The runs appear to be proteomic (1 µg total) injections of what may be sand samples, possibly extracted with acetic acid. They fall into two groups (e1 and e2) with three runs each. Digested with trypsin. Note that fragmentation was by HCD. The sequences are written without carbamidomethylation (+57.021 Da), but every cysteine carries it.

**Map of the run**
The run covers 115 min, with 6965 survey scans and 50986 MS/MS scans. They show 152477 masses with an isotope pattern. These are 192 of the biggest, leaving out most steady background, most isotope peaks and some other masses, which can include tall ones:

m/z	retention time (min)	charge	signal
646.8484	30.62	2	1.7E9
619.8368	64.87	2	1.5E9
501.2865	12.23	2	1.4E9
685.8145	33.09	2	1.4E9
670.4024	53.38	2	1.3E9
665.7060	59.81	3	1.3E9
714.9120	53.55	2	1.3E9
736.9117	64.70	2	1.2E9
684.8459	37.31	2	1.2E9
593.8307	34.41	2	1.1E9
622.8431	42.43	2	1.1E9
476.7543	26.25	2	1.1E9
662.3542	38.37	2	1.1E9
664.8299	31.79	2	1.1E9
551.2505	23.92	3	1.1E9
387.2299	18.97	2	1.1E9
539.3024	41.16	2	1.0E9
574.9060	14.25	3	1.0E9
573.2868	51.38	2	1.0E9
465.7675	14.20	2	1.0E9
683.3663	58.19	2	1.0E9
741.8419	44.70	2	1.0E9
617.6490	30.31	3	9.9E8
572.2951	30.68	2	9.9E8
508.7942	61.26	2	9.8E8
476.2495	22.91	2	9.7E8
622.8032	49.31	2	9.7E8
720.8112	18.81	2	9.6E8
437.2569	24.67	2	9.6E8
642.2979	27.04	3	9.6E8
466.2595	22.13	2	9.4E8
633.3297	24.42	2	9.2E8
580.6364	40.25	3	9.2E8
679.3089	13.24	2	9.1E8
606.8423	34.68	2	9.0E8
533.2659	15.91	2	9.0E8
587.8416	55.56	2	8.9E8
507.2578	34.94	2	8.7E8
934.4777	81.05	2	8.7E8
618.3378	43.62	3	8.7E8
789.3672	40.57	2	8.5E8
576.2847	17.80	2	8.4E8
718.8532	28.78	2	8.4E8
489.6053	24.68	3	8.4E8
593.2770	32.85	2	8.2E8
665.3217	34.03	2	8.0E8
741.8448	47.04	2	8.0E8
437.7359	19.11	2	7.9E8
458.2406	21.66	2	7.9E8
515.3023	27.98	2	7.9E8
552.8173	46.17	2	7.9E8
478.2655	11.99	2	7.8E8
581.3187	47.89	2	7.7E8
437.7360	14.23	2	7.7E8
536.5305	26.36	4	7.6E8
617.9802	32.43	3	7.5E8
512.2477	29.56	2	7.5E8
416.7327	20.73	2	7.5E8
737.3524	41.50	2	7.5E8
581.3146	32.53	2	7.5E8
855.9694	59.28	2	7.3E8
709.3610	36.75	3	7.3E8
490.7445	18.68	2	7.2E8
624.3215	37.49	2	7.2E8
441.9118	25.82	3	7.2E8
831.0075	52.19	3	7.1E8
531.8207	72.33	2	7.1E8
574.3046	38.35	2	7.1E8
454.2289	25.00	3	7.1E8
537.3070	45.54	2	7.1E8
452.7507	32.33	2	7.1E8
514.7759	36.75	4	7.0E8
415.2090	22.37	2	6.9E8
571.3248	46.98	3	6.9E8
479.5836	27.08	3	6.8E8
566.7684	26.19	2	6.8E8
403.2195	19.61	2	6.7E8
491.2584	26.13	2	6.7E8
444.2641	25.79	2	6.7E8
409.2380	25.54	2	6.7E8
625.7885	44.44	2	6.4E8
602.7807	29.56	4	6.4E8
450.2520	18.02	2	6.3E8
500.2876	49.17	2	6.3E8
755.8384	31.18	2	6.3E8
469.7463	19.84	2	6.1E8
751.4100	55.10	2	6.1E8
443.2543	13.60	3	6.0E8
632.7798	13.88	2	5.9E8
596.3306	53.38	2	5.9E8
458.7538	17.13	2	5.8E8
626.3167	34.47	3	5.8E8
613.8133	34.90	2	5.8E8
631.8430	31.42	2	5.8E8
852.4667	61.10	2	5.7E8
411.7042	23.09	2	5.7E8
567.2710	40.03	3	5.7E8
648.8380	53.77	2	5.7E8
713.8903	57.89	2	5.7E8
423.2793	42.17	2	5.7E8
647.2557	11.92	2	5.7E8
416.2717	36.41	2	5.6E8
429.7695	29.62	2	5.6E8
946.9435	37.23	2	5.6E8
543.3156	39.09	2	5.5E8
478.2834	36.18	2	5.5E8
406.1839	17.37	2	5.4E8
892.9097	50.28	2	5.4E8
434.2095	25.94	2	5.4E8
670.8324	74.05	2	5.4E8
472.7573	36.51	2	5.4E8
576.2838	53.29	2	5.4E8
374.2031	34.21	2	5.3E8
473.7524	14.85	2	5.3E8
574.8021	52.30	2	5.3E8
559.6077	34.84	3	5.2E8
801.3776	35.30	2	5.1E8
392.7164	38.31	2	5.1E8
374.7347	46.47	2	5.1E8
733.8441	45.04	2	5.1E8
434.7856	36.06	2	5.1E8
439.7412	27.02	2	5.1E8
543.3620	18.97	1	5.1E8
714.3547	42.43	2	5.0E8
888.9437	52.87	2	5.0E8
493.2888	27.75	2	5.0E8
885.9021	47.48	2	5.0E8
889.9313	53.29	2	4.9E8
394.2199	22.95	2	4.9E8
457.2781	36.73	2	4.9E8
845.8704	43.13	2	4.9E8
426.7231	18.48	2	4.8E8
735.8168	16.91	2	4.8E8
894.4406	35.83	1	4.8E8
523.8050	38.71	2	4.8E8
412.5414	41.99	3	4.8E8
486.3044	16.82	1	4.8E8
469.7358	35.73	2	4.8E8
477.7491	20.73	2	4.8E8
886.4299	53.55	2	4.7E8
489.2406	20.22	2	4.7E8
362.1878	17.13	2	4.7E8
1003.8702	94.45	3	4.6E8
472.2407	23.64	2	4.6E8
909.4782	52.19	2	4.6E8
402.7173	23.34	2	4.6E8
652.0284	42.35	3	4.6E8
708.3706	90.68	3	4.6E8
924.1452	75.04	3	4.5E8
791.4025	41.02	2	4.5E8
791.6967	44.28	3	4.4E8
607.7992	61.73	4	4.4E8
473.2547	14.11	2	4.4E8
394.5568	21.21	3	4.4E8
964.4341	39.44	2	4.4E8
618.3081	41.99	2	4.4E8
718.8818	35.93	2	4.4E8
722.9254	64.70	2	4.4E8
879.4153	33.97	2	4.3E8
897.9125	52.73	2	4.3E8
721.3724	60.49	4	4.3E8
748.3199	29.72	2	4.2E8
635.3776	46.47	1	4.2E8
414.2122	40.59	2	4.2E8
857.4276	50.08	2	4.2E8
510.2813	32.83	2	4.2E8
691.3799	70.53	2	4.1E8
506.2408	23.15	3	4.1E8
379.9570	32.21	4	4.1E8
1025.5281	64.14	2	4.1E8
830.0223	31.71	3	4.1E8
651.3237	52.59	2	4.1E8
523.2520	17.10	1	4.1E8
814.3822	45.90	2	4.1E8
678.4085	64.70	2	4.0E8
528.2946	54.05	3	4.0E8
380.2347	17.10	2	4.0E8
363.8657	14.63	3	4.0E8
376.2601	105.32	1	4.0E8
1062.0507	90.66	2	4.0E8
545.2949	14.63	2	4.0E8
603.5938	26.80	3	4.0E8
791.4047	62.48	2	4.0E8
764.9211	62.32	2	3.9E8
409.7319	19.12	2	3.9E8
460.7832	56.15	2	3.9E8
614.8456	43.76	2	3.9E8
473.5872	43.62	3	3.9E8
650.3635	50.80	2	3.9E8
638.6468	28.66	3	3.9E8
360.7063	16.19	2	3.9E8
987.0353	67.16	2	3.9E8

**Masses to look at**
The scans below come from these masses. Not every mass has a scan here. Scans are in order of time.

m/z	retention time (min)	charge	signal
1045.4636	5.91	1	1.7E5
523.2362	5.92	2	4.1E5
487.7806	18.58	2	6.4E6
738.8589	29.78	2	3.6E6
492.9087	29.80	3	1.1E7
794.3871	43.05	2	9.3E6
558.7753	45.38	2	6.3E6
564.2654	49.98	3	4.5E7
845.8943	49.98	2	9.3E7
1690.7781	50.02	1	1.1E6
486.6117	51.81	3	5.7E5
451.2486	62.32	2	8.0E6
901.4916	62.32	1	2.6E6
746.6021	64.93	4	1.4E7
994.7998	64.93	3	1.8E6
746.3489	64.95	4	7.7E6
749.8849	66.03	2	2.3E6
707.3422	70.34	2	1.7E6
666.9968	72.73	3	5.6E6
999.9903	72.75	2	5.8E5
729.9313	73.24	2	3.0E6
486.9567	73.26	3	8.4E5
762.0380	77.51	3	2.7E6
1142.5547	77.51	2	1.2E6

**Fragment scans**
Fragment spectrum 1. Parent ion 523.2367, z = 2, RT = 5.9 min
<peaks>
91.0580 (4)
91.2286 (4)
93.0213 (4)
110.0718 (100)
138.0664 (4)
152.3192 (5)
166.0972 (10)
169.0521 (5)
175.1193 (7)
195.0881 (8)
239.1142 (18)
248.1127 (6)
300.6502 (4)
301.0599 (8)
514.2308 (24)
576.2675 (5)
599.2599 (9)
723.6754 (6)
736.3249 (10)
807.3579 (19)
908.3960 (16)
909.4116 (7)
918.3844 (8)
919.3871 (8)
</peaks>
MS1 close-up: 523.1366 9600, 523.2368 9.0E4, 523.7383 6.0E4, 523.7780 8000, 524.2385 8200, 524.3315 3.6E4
Peak annotations: 175.1193 -> y1 +R | 599.2599 -> y4 +TCY | 736.3249 -> y5 +H | 807.3579 -> y6 +A | 908.3960 -> y7 +T | 239.1142 -> b2 +HT | 514.2308 -> parent-H2O²⁺ | 110.0718 -> imm. H
Top candidate: HTAHTCYR - very strong

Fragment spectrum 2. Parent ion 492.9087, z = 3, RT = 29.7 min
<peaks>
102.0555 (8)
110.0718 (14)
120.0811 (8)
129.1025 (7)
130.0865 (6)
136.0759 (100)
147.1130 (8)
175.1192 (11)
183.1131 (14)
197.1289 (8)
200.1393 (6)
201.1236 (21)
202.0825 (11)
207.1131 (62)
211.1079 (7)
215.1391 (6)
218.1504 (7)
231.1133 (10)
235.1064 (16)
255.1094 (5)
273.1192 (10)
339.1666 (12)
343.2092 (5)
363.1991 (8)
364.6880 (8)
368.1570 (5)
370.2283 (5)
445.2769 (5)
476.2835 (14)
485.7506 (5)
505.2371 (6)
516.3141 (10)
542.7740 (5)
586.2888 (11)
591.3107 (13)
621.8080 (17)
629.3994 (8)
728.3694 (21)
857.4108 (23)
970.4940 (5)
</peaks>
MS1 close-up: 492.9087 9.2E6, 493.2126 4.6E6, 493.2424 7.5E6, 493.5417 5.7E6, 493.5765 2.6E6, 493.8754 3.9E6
Peak annotations: 175.1192 -> y1 +R | 363.1991 -> y3 +ST | 476.2835 -> y4 +I | 591.3107 -> y5 +D | 728.3694 -> y6 +H | 364.6880 -> y6²⁺ | 857.4108 -> y7 +E | 970.4940 -> y8 +I | 485.7506 -> y8²⁺ | 542.7740 -> y9²⁺ +N | 586.2888 -> y10²⁺ +S | 621.8080 -> y11²⁺ +A | 235.1064 -> b2 +AY | 207.1131 -> a2 | 183.1131 -> IS-H2O internal | 201.1236 -> IS internal | 202.0825 -> SN internal | 255.1094 -> ASN-H2O internal | 273.1192 -> ASN internal | 102.0555 -> imm. E | 110.0718 -> imm. H | 136.0759 -> imm. Y
Top candidate: AYASNIEHDISTR - very strong

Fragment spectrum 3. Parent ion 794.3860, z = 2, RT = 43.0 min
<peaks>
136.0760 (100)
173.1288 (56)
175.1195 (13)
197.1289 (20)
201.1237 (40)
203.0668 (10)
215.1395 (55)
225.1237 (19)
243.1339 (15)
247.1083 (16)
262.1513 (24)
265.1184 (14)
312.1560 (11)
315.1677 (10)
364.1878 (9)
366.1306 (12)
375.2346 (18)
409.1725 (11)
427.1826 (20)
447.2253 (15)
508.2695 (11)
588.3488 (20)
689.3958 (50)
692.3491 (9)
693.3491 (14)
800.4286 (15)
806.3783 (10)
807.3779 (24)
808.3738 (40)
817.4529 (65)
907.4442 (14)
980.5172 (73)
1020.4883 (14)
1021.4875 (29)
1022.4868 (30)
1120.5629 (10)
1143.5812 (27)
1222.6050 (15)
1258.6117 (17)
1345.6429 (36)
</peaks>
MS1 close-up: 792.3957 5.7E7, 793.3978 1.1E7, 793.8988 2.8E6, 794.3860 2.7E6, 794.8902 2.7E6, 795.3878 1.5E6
Peak annotations: 175.1195 -> y1 +R | 262.1513 -> y2 +S | 375.2346 -> y3 +I | 588.3488 -> y5 +NV | 689.3958 -> y6 +T | 817.4529 -> y7 +Q | 980.5172 -> y8 +Y | 1143.5812 -> y9 +Y | 1258.6117 -> y10 +D | 1345.6429 -> y11 +S | 243.1339 -> b2 +EL | 800.4286 -> y7-NH3 | 225.1237 -> b2-H2O | 312.1560 -> b3-H2O | 427.1826 -> b4-H2O | 215.1395 -> a2 | 173.1288 -> LS-CO internal | 201.1237 -> LS internal | 203.0668 -> SD internal | 315.1677 -> TNV internal | 366.1306 -> SDY internal | 136.0760 -> imm. Y
Top candidate: ELSDYYQTNVISR - very strong

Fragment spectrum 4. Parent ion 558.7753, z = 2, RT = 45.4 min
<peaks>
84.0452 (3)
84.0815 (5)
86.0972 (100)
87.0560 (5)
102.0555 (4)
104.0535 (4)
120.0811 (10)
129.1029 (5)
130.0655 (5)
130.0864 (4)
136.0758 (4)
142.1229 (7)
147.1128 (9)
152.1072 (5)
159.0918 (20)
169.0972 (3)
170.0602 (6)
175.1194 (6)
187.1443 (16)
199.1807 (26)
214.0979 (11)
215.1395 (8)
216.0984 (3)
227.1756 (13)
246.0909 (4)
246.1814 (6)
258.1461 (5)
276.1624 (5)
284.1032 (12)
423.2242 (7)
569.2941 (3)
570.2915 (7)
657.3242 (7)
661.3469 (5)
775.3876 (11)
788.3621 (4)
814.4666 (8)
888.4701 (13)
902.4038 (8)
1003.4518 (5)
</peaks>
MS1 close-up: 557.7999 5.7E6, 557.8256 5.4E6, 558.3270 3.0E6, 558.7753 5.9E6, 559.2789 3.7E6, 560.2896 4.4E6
Peak annotations: 147.1128 -> y1 +K | 423.2242 -> y3 +FE | 570.2915 -> y4 +F | 657.3242 -> y5 +S | 788.3621 -> y6 +M | 902.4038 -> y7 +N | 1003.4518 -> y8 +T | 215.1395 -> b2 +LT | 129.1029 -> y1-H2O | 130.0864 -> y1-NH3 | 258.1461 -> y2-H2O | 187.1443 -> a2 | 216.0984 -> TN internal | 246.0909 -> NM internal | 84.0452 -> imm. E-H2O | 84.0815 -> imm. K-NH3 | 86.0972 -> imm. L/I | 87.0560 -> imm. N | 102.0555 -> imm. E | 104.0535 -> imm. M | 120.0811 -> imm. F
Top candidate: LTNMSFFEK - very strong

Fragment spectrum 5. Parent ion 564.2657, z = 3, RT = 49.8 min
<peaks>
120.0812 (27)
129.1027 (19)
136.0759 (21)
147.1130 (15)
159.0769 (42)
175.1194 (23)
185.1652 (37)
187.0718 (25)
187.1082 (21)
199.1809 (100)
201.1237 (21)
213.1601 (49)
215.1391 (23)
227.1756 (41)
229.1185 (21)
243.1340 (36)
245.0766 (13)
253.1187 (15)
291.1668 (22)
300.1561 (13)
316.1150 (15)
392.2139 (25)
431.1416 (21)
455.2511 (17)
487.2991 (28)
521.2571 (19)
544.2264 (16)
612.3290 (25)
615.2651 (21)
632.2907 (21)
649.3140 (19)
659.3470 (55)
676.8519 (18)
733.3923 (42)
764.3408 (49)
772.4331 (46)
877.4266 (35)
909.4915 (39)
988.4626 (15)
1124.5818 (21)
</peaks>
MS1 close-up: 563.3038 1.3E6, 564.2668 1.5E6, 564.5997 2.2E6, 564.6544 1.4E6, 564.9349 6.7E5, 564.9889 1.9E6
Peak annotations: 147.1130 -> y1 +K | 291.1668 -> y3 +SG | 392.2139 -> y4 +T | 521.2571 -> y5 +E | 649.3140 -> y6 +Q | 764.3408 -> y7 +D | 877.4266 -> y8 +L | 187.0718 -> b2 +DA | 316.1150 -> b3 +E | 431.1416 -> b4 +D | 544.2264 -> b5 +L | 615.2651 -> b6 +A | 129.1027 -> y1-H2O | 187.1082 -> y2-NH3 | 632.2907 -> y6-NH3 | 988.4626 -> y9-NH3 | 159.0769 -> a2 | 300.1561 -> DLA internal
Top candidate: DAEDLAAQLDQETSGK - very strong
Apparently also in the isolation window: LILEVSQHLGDNVVR (3+), giving 175.1194 -> y1 | 227.1756 -> b2 | 487.2991 -> y4 | 659.3470 -> y6 | 772.4331 -> y7 | 909.4915 -> y8 | 1124.5818 -> y10

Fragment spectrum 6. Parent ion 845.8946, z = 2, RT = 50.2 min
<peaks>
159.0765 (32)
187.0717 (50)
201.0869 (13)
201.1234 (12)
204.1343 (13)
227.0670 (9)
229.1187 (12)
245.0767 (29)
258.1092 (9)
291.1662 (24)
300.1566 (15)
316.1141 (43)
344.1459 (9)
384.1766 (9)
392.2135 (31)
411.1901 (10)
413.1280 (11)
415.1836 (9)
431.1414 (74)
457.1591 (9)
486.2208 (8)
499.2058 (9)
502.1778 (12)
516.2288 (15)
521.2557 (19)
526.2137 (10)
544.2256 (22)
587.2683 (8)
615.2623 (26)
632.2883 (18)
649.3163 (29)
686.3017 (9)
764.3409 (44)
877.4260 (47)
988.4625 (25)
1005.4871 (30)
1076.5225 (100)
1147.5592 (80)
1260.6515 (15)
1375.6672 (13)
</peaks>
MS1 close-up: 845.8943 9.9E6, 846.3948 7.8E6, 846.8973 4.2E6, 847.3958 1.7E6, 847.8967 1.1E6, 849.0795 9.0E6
The same neutral mass as scan 5, at another charge and at about the same time. Shared peaks include that scan's b5, b6, y3, y4, y5, y6, y7 and y8.
Peak annotations: 204.1343 -> y2 +GK | 291.1662 -> y3 +S | 392.2135 -> y4 +T | 521.2557 -> y5 +E | 649.3163 -> y6 +Q | 764.3409 -> y7 +D | 877.4260 -> y8 +L | 1005.4871 -> y9 +Q | 1076.5225 -> y10 +A | 1147.5592 -> y11 +A | 1260.6515 -> y12 +L | 1375.6672 -> y13 +D | 187.0717 -> b2 +DA | 316.1141 -> b3 +E | 431.1414 -> b4 +D | 544.2256 -> b5 +L | 615.2623 -> b6 +A | 686.3017 -> b7 +A | 632.2883 -> y6-NH3 | 988.4625 -> y9-NH3 | 413.1280 -> b4-H2O | 526.2137 -> b5-H2O | 159.0765 -> a2 | 516.2288 -> a5 | 587.2683 -> a6 | 201.0869 -> AE internal | 201.1234 -> DL-CO internal | 227.0670 -> ED-H2O internal | 229.1187 -> DL internal | 245.0767 -> ED internal | 258.1092 -> QE internal | 300.1566 -> DLA internal | 486.2208 -> LDQE internal
Top candidate: DAEDLAAQLDQETSGK - very strong

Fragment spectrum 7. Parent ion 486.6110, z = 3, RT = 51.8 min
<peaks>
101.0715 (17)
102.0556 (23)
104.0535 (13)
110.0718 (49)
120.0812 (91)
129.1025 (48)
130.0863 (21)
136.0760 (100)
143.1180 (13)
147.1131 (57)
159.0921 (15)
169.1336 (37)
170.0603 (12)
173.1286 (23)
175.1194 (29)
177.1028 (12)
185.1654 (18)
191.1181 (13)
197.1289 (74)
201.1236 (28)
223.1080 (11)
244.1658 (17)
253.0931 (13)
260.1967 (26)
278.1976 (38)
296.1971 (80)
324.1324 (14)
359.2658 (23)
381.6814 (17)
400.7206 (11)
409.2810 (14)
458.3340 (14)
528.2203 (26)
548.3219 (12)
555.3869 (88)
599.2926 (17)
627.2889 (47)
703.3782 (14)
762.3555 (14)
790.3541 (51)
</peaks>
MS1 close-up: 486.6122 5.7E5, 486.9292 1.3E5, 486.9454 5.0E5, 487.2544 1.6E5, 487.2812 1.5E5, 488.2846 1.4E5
Peak annotations: 147.1131 -> y1 +K | 260.1967 -> y2 +I | 359.2658 -> y3 +V | 458.3340 -> y4 +V | 555.3869 -> y5 +P | 278.1976 -> y5²⁺ | 528.2203 -> b5 | 627.2889 -> b6 +V | 790.3541 -> b7 +Y | 129.1025 -> y1-H2O | 130.0863 -> y1-NH3 | 177.1028 -> a2 | 599.2926 -> a6 | 762.3555 -> a7 | 169.1336 -> PV-CO internal | 197.1289 -> PV internal | 253.0931 -> HD internal | 296.1971 -> PVV internal | 324.1324 -> AHD internal | 409.2810 -> IPVV internal | 110.0718 -> imm. H | 120.0812 -> imm. F | 136.0760 -> imm. Y
Top candidate: GFAHDVYIPVVIK - very strong

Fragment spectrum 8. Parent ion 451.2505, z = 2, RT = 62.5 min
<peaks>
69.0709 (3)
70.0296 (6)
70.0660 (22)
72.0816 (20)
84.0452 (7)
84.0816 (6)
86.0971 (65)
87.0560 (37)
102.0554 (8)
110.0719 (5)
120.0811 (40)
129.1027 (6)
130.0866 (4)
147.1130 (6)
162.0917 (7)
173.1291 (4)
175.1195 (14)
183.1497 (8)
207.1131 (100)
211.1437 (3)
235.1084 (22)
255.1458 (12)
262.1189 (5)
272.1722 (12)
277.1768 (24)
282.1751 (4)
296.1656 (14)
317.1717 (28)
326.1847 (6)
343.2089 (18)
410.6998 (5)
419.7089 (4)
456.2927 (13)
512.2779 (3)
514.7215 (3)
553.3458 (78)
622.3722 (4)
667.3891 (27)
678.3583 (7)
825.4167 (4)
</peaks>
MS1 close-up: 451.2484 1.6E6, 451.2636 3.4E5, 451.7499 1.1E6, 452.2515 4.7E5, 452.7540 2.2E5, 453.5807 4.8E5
Peak annotations: 175.1195 -> y1 +R | 272.1722 -> y2 +P | 343.2089 -> y3 +A | 456.2927 -> y4 +I | 553.3458 -> y5 +P | 277.1768 -> y5²⁺ | 667.3891 -> y6 +N | 235.1084 -> b2 +SF | 255.1458 -> y2-NH3 | 326.1847 -> y3-NH3 | 207.1131 -> a2 | 183.1497 -> PI-CO internal | 211.1437 -> PI internal | 262.1189 -> FN internal | 70.0660 -> imm. P | 86.0971 -> imm. L/I | 87.0560 -> imm. N | 120.0811 -> imm. F
Top candidate: SFNPIAPR - very strong

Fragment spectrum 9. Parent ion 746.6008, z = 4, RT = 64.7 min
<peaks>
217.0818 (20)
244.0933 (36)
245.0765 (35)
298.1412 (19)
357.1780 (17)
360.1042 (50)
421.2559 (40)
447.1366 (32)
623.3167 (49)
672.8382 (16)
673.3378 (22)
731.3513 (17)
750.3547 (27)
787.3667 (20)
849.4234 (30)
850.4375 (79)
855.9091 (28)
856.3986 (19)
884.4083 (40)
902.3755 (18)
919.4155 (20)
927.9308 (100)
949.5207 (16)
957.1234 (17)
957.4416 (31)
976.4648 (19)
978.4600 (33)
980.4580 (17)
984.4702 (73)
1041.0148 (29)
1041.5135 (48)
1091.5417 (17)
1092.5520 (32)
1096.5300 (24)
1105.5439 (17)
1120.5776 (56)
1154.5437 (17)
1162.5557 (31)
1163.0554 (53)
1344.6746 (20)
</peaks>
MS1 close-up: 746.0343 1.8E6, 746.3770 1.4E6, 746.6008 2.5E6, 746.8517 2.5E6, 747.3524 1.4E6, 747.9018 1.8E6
Peak annotations: 421.2559 -> y3 +FVR | 623.3167 -> y5 +SD | 850.4375 -> y7 +NI | 949.5207 -> y8 +V | 1120.5776 -> y10 +GN | 1344.6746 -> y12 +SH | 672.8382 -> y12²⁺ | 787.3667 -> y14²⁺ +ND | 855.9091 -> y15²⁺ +H | 884.4083 -> y16²⁺ +G | 927.9308 -> y17²⁺ +S | 984.4702 -> y18²⁺ +L | 1041.0148 -> y19²⁺ +L | 1162.5557 -> y21²⁺ +DQ | 902.3755 -> b8 | 919.4155 -> y17-NH3²⁺ | 1096.5300 -> y20-NH3²⁺ | 298.1412 -> b3-H2O | 217.0818 -> DE-CO internal | 244.0933 -> DQ internal | 245.0765 -> DE internal | 357.1780 -> DQL internal | 360.1042 -> DED internal | 447.1366 -> SDED internal | 673.3378 -> y12²⁺ iso1 | 1041.5135 -> y19²⁺ iso1 | 1163.0554 -> y21²⁺ iso1
Top candidate: LSDEDVDQLLSGHNDSHGNVNISDFVR with an M+1 precursor - strong

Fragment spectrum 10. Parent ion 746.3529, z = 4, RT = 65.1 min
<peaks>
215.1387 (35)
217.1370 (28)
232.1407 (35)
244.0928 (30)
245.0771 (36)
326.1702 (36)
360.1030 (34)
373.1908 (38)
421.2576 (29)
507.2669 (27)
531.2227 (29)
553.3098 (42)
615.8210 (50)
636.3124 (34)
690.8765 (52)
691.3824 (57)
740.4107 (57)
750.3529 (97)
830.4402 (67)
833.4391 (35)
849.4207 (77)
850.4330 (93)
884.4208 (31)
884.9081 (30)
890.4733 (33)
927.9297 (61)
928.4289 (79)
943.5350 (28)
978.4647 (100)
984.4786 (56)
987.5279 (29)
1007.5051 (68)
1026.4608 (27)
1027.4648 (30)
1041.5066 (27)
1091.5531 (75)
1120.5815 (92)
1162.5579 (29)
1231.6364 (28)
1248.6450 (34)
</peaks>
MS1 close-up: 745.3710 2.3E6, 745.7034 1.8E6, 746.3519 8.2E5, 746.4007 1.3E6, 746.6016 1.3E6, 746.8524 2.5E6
Peak annotations: 421.2576 -> y3 +FVR | 1120.5815 -> y10 | 884.4208 -> y16²⁺ | 927.9297 -> y17²⁺ +S | 984.4786 -> y18²⁺ +L | 1162.5579 -> y21²⁺ +DQL | 360.1030 -> DED internal | 928.4289 -> y17²⁺ iso1
Top candidate: LSDEDVDQLLSGHNDSHGNVNISDFVR - strong
Apparently also in the isolation window: WNTENQLGTVIEVNEQFGR (3+), giving 232.1407 -> y2 | 507.2669 -> y4 | 531.2227 -> b4 | 636.3124 -> y5 | 750.3529 -> y6 | 849.4207 -> y7 | 978.4647 -> y8 | 1091.5531 -> y9

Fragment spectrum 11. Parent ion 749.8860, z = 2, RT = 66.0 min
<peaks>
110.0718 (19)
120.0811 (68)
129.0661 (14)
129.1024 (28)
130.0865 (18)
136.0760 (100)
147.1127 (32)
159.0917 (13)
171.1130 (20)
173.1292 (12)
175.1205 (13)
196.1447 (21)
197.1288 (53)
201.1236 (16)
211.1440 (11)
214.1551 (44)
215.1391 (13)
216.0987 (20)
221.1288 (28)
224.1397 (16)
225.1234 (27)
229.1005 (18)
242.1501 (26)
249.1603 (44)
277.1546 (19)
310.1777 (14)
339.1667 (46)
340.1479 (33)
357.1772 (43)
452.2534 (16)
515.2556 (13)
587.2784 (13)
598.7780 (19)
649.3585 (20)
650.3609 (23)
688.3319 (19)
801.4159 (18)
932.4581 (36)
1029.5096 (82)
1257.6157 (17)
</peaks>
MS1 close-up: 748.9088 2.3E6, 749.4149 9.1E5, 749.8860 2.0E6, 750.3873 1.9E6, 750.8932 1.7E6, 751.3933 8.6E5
Peak annotations: 147.1127 -> y1 +K | 310.1777 -> y2 +Y | 587.2784 -> y4 +NY | 688.3319 -> y5 +T | 801.4159 -> y6 +L | 932.4581 -> y7 +M | 1029.5096 -> y8 +P | 515.2556 -> y8²⁺ | 1257.6157 -> y10 +DL | 242.1501 -> b2 +QL | 357.1772 -> b3 +D | 129.1024 -> y1-H2O | 130.0865 -> y1-NH3 | 224.1397 -> b2-H2O | 225.1234 -> b2-NH3 | 339.1667 -> b3-H2O | 340.1479 -> b3-NH3 | 452.2534 -> b4-H2O | 214.1551 -> a2 | 197.1288 -> LT-H2O internal | 211.1440 -> LP internal | 215.1391 -> LT internal | 216.0987 -> TN internal | 229.1005 -> PM internal | 136.0760 -> imm. Y
Top candidate: QLDLPMLTNYYK - very strong

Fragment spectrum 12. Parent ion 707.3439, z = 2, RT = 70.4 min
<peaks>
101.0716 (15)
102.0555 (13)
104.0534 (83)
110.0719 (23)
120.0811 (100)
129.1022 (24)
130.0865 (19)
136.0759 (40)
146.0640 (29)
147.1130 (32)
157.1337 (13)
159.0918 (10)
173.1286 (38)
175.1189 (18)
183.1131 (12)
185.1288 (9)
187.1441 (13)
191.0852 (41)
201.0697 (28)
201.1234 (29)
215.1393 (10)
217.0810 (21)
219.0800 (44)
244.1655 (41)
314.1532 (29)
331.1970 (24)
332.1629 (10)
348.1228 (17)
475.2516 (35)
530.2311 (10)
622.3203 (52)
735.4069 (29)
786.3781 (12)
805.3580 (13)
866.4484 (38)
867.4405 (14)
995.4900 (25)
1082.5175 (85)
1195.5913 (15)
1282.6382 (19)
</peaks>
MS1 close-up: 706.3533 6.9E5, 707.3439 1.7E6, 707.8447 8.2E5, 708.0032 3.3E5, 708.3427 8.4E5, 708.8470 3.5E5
Peak annotations: 147.1130 -> y1 +K | 244.1655 -> y2 +P | 331.1970 -> y3 +S | 475.2516 -> y5 +GS | 622.3203 -> y6 +F | 735.4069 -> y7 +L | 866.4484 -> y8 +M | 995.4900 -> y9 +E | 1082.5175 -> y10 +S | 1195.5913 -> y11 +I | 1282.6382 -> y12 +S | 219.0800 -> b2 +MS | 332.1629 -> b3 +I | 129.1022 -> y1-H2O | 130.0865 -> y1-NH3 | 201.0697 -> b2-H2O | 314.1532 -> b3-H2O | 530.2311 -> b5-H2O | 191.0852 -> a2 | 173.1286 -> SI-CO internal | 183.1131 -> SI-H2O internal | 201.1234 -> SI internal | 217.0810 -> SE internal | 348.1228 -> SEM internal | 102.0555 -> imm. E | 104.0534 -> imm. M | 120.0811 -> imm. F
Top candidate: MSISEMLFGSSPK - very strong

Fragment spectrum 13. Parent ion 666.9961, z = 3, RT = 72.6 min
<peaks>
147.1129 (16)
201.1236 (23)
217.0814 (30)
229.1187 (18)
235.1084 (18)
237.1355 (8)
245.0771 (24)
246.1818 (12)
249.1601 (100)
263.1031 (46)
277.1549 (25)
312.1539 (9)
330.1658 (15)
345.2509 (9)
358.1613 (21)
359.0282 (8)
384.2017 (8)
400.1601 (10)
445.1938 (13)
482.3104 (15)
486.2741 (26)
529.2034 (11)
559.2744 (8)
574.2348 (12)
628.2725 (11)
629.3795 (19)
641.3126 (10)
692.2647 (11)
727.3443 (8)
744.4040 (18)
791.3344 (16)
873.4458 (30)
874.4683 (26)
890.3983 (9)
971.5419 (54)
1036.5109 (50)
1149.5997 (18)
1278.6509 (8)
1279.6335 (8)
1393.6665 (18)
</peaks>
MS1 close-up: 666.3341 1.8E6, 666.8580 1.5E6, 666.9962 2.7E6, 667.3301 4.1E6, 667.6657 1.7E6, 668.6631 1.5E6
Peak annotations: 147.1129 -> y1 +K | 246.1818 -> y2 +V | 345.2509 -> y3 +V | 482.3104 -> y4 +H | 629.3795 -> y5 +F | 744.4040 -> y6 +D | 873.4458 -> y7 +E | 1036.5109 -> y8 +Y | 1149.5997 -> y9 +L | 1278.6509 -> y10 +E | 1393.6665 -> y11 +D | 277.1549 -> b2 +YL | 249.1601 -> a2 | 201.1236 -> DI-CO internal | 217.0814 -> TD internal | 229.1187 -> DI internal | 235.1084 -> DF-CO internal | 237.1355 -> HV internal | 245.0771 -> DE internal | 263.1031 -> DF internal | 312.1539 -> LTD-H2O internal | 330.1658 -> LTD internal | 358.1613 -> IDE internal | 384.2017 -> FHV internal | 400.1601 -> DFH internal | 445.1938 -> TDID internal | 529.2034 -> EDFH internal
Top candidate: YLTDIDELYEDFHVVK - very strong

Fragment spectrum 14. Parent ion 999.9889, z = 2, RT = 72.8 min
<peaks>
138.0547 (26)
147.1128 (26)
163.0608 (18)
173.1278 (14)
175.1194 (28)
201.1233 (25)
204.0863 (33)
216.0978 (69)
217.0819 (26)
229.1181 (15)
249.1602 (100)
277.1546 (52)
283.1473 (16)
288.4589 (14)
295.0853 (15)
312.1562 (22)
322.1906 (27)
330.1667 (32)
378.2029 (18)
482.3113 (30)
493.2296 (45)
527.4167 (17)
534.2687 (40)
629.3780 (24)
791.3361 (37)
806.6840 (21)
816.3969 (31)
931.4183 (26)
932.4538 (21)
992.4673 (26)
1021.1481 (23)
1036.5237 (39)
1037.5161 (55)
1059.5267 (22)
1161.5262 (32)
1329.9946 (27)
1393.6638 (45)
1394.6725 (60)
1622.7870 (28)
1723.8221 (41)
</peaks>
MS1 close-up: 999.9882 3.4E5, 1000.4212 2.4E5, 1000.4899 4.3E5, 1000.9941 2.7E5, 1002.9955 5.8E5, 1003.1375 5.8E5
The same neutral mass as scan 13, in a different charge state and at about the same time. Recurring here: that scan's b2, y1, y4, y5 and y11.
Peak annotations: 147.1128 -> y1 +K | 482.3113 -> y4 +HVV | 629.3780 -> y5 +F | 1393.6638 -> y11 | 277.1546 -> b2 +YL | 378.2029 -> b3 +T | 493.2296 -> b4 +D | 249.1602 -> a2 | 312.1562 -> LTD-H2O internal | 330.1667 -> LTD internal | 1394.6725 -> y11 iso1
Top candidate: YLTDIDELYEDFHVVK - very strong

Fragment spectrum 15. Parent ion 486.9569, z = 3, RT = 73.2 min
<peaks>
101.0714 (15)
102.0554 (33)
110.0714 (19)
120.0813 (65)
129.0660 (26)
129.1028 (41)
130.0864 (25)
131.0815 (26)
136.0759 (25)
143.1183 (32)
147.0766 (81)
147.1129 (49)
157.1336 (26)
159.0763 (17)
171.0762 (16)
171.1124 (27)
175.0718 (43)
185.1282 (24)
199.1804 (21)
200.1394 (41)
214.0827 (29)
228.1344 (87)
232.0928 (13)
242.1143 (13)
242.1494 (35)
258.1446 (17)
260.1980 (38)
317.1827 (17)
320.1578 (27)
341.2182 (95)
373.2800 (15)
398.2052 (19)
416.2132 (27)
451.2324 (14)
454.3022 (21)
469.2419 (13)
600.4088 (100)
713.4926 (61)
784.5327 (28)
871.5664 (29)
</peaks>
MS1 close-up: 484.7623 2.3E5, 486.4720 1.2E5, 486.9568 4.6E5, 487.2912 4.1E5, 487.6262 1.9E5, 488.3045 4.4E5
Peak annotations: 147.1129 -> y1 +K | 260.1980 -> y2 +L | 373.2800 -> y3 +L | 600.4088 -> y5 +IN | 713.4926 -> y6 +I | 784.5327 -> y7 +A | 871.5664 -> y8 +S | 175.0718 -> b2 +SS | 232.0928 -> b3 +G | 416.2132 -> b5 +LA | 129.1028 -> y1-H2O | 130.0864 -> y1-NH3 | 214.0827 -> b3-H2O | 398.2052 -> b5-H2O | 469.2419 -> b6-H2O | 147.0766 -> a2 | 131.0815 -> SA-CO internal | 143.1183 -> GL-CO internal | 157.1336 -> LA-CO internal | 159.0763 -> SA internal | 171.1124 -> GL internal | 185.1282 -> LA internal | 200.1394 -> IN-CO internal | 228.1344 -> IN internal | 242.1494 -> GLA internal | 258.1446 -> SGL internal | 341.2182 -> IIN internal | 454.3022 -> IINL internal
Top candidate: SSGLAATSAIINLLK - very strong

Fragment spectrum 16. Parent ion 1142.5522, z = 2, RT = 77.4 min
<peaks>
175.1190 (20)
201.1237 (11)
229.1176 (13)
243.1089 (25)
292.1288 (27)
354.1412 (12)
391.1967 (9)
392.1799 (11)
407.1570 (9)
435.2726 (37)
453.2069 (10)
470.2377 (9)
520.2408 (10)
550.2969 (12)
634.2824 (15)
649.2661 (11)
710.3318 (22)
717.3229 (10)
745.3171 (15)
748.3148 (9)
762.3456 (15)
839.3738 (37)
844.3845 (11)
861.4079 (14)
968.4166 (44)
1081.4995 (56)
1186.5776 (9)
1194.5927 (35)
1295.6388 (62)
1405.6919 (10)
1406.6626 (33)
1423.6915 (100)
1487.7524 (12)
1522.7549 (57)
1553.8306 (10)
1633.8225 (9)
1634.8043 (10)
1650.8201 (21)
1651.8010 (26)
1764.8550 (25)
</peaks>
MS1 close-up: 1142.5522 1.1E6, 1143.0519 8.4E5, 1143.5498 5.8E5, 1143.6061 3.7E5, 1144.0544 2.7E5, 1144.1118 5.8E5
Peak annotations: 175.1190 -> y1 +R | 435.2726 -> y3 +FI | 550.2969 -> y4 +D | 710.3318 -> y5 +C | 839.3738 -> y6 +E | 968.4166 -> y7 +E | 1081.4995 -> y8 +L | 1194.5927 -> y9 +L | 1295.6388 -> y10 +T | 1423.6915 -> y11 +Q | 1522.7549 -> y12 +V | 1650.8201 -> y13 +Q | 1764.8550 -> y14 +N | 229.1176 -> b2 +ID | 392.1799 -> b3 +Y | 520.2408 -> b4 +Q | 634.2824 -> b5 +N | 762.3456 -> b6 +Q | 861.4079 -> b7 +V | 1405.6919 -> y11-H2O | 1406.6626 -> y11-NH3 | 745.3171 -> b6-NH3 | 844.3845 -> b7-NH3 | 1186.5776 -> b10-NH3 | 201.1237 -> a2 | 243.1089 -> QN internal | 292.1288 -> YQ internal | 407.1570 -> DYQ internal | 470.2377 -> QNQV internal
Top candidate: IDYQNQVQTLLEECDFIR - very strong

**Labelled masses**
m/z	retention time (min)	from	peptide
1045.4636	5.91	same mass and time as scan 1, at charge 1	HTAHTCYR
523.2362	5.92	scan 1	HTAHTCYR
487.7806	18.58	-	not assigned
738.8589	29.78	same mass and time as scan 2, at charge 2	AYASNIEHDISTR
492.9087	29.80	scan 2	AYASNIEHDISTR
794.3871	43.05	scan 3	ELSDYYQTNVISR
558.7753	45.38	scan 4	LTNMSFFEK
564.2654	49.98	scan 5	DAEDLAAQLDQETSGK
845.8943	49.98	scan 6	DAEDLAAQLDQETSGK
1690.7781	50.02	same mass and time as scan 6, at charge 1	DAEDLAAQLDQETSGK
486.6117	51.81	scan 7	GFAHDVYIPVVIK
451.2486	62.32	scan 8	SFNPIAPR
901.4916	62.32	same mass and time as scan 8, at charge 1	SFNPIAPR
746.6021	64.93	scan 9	LSDEDVDQLLSGHNDSHGNVNISDFVR with an M+1 precursor
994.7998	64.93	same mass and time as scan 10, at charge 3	LSDEDVDQLLSGHNDSHGNVNISDFVR
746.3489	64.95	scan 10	LSDEDVDQLLSGHNDSHGNVNISDFVR
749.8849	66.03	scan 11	QLDLPMLTNYYK
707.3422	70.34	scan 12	MSISEMLFGSSPK
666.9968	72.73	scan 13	YLTDIDELYEDFHVVK
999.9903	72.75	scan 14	YLTDIDELYEDFHVVK
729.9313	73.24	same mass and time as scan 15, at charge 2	SSGLAATSAIINLLK
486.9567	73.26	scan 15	SSGLAATSAIINLLK
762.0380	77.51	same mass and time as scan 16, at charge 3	IDYQNQVQTLLEECDFIR
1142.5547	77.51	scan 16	IDYQNQVQTLLEECDFIR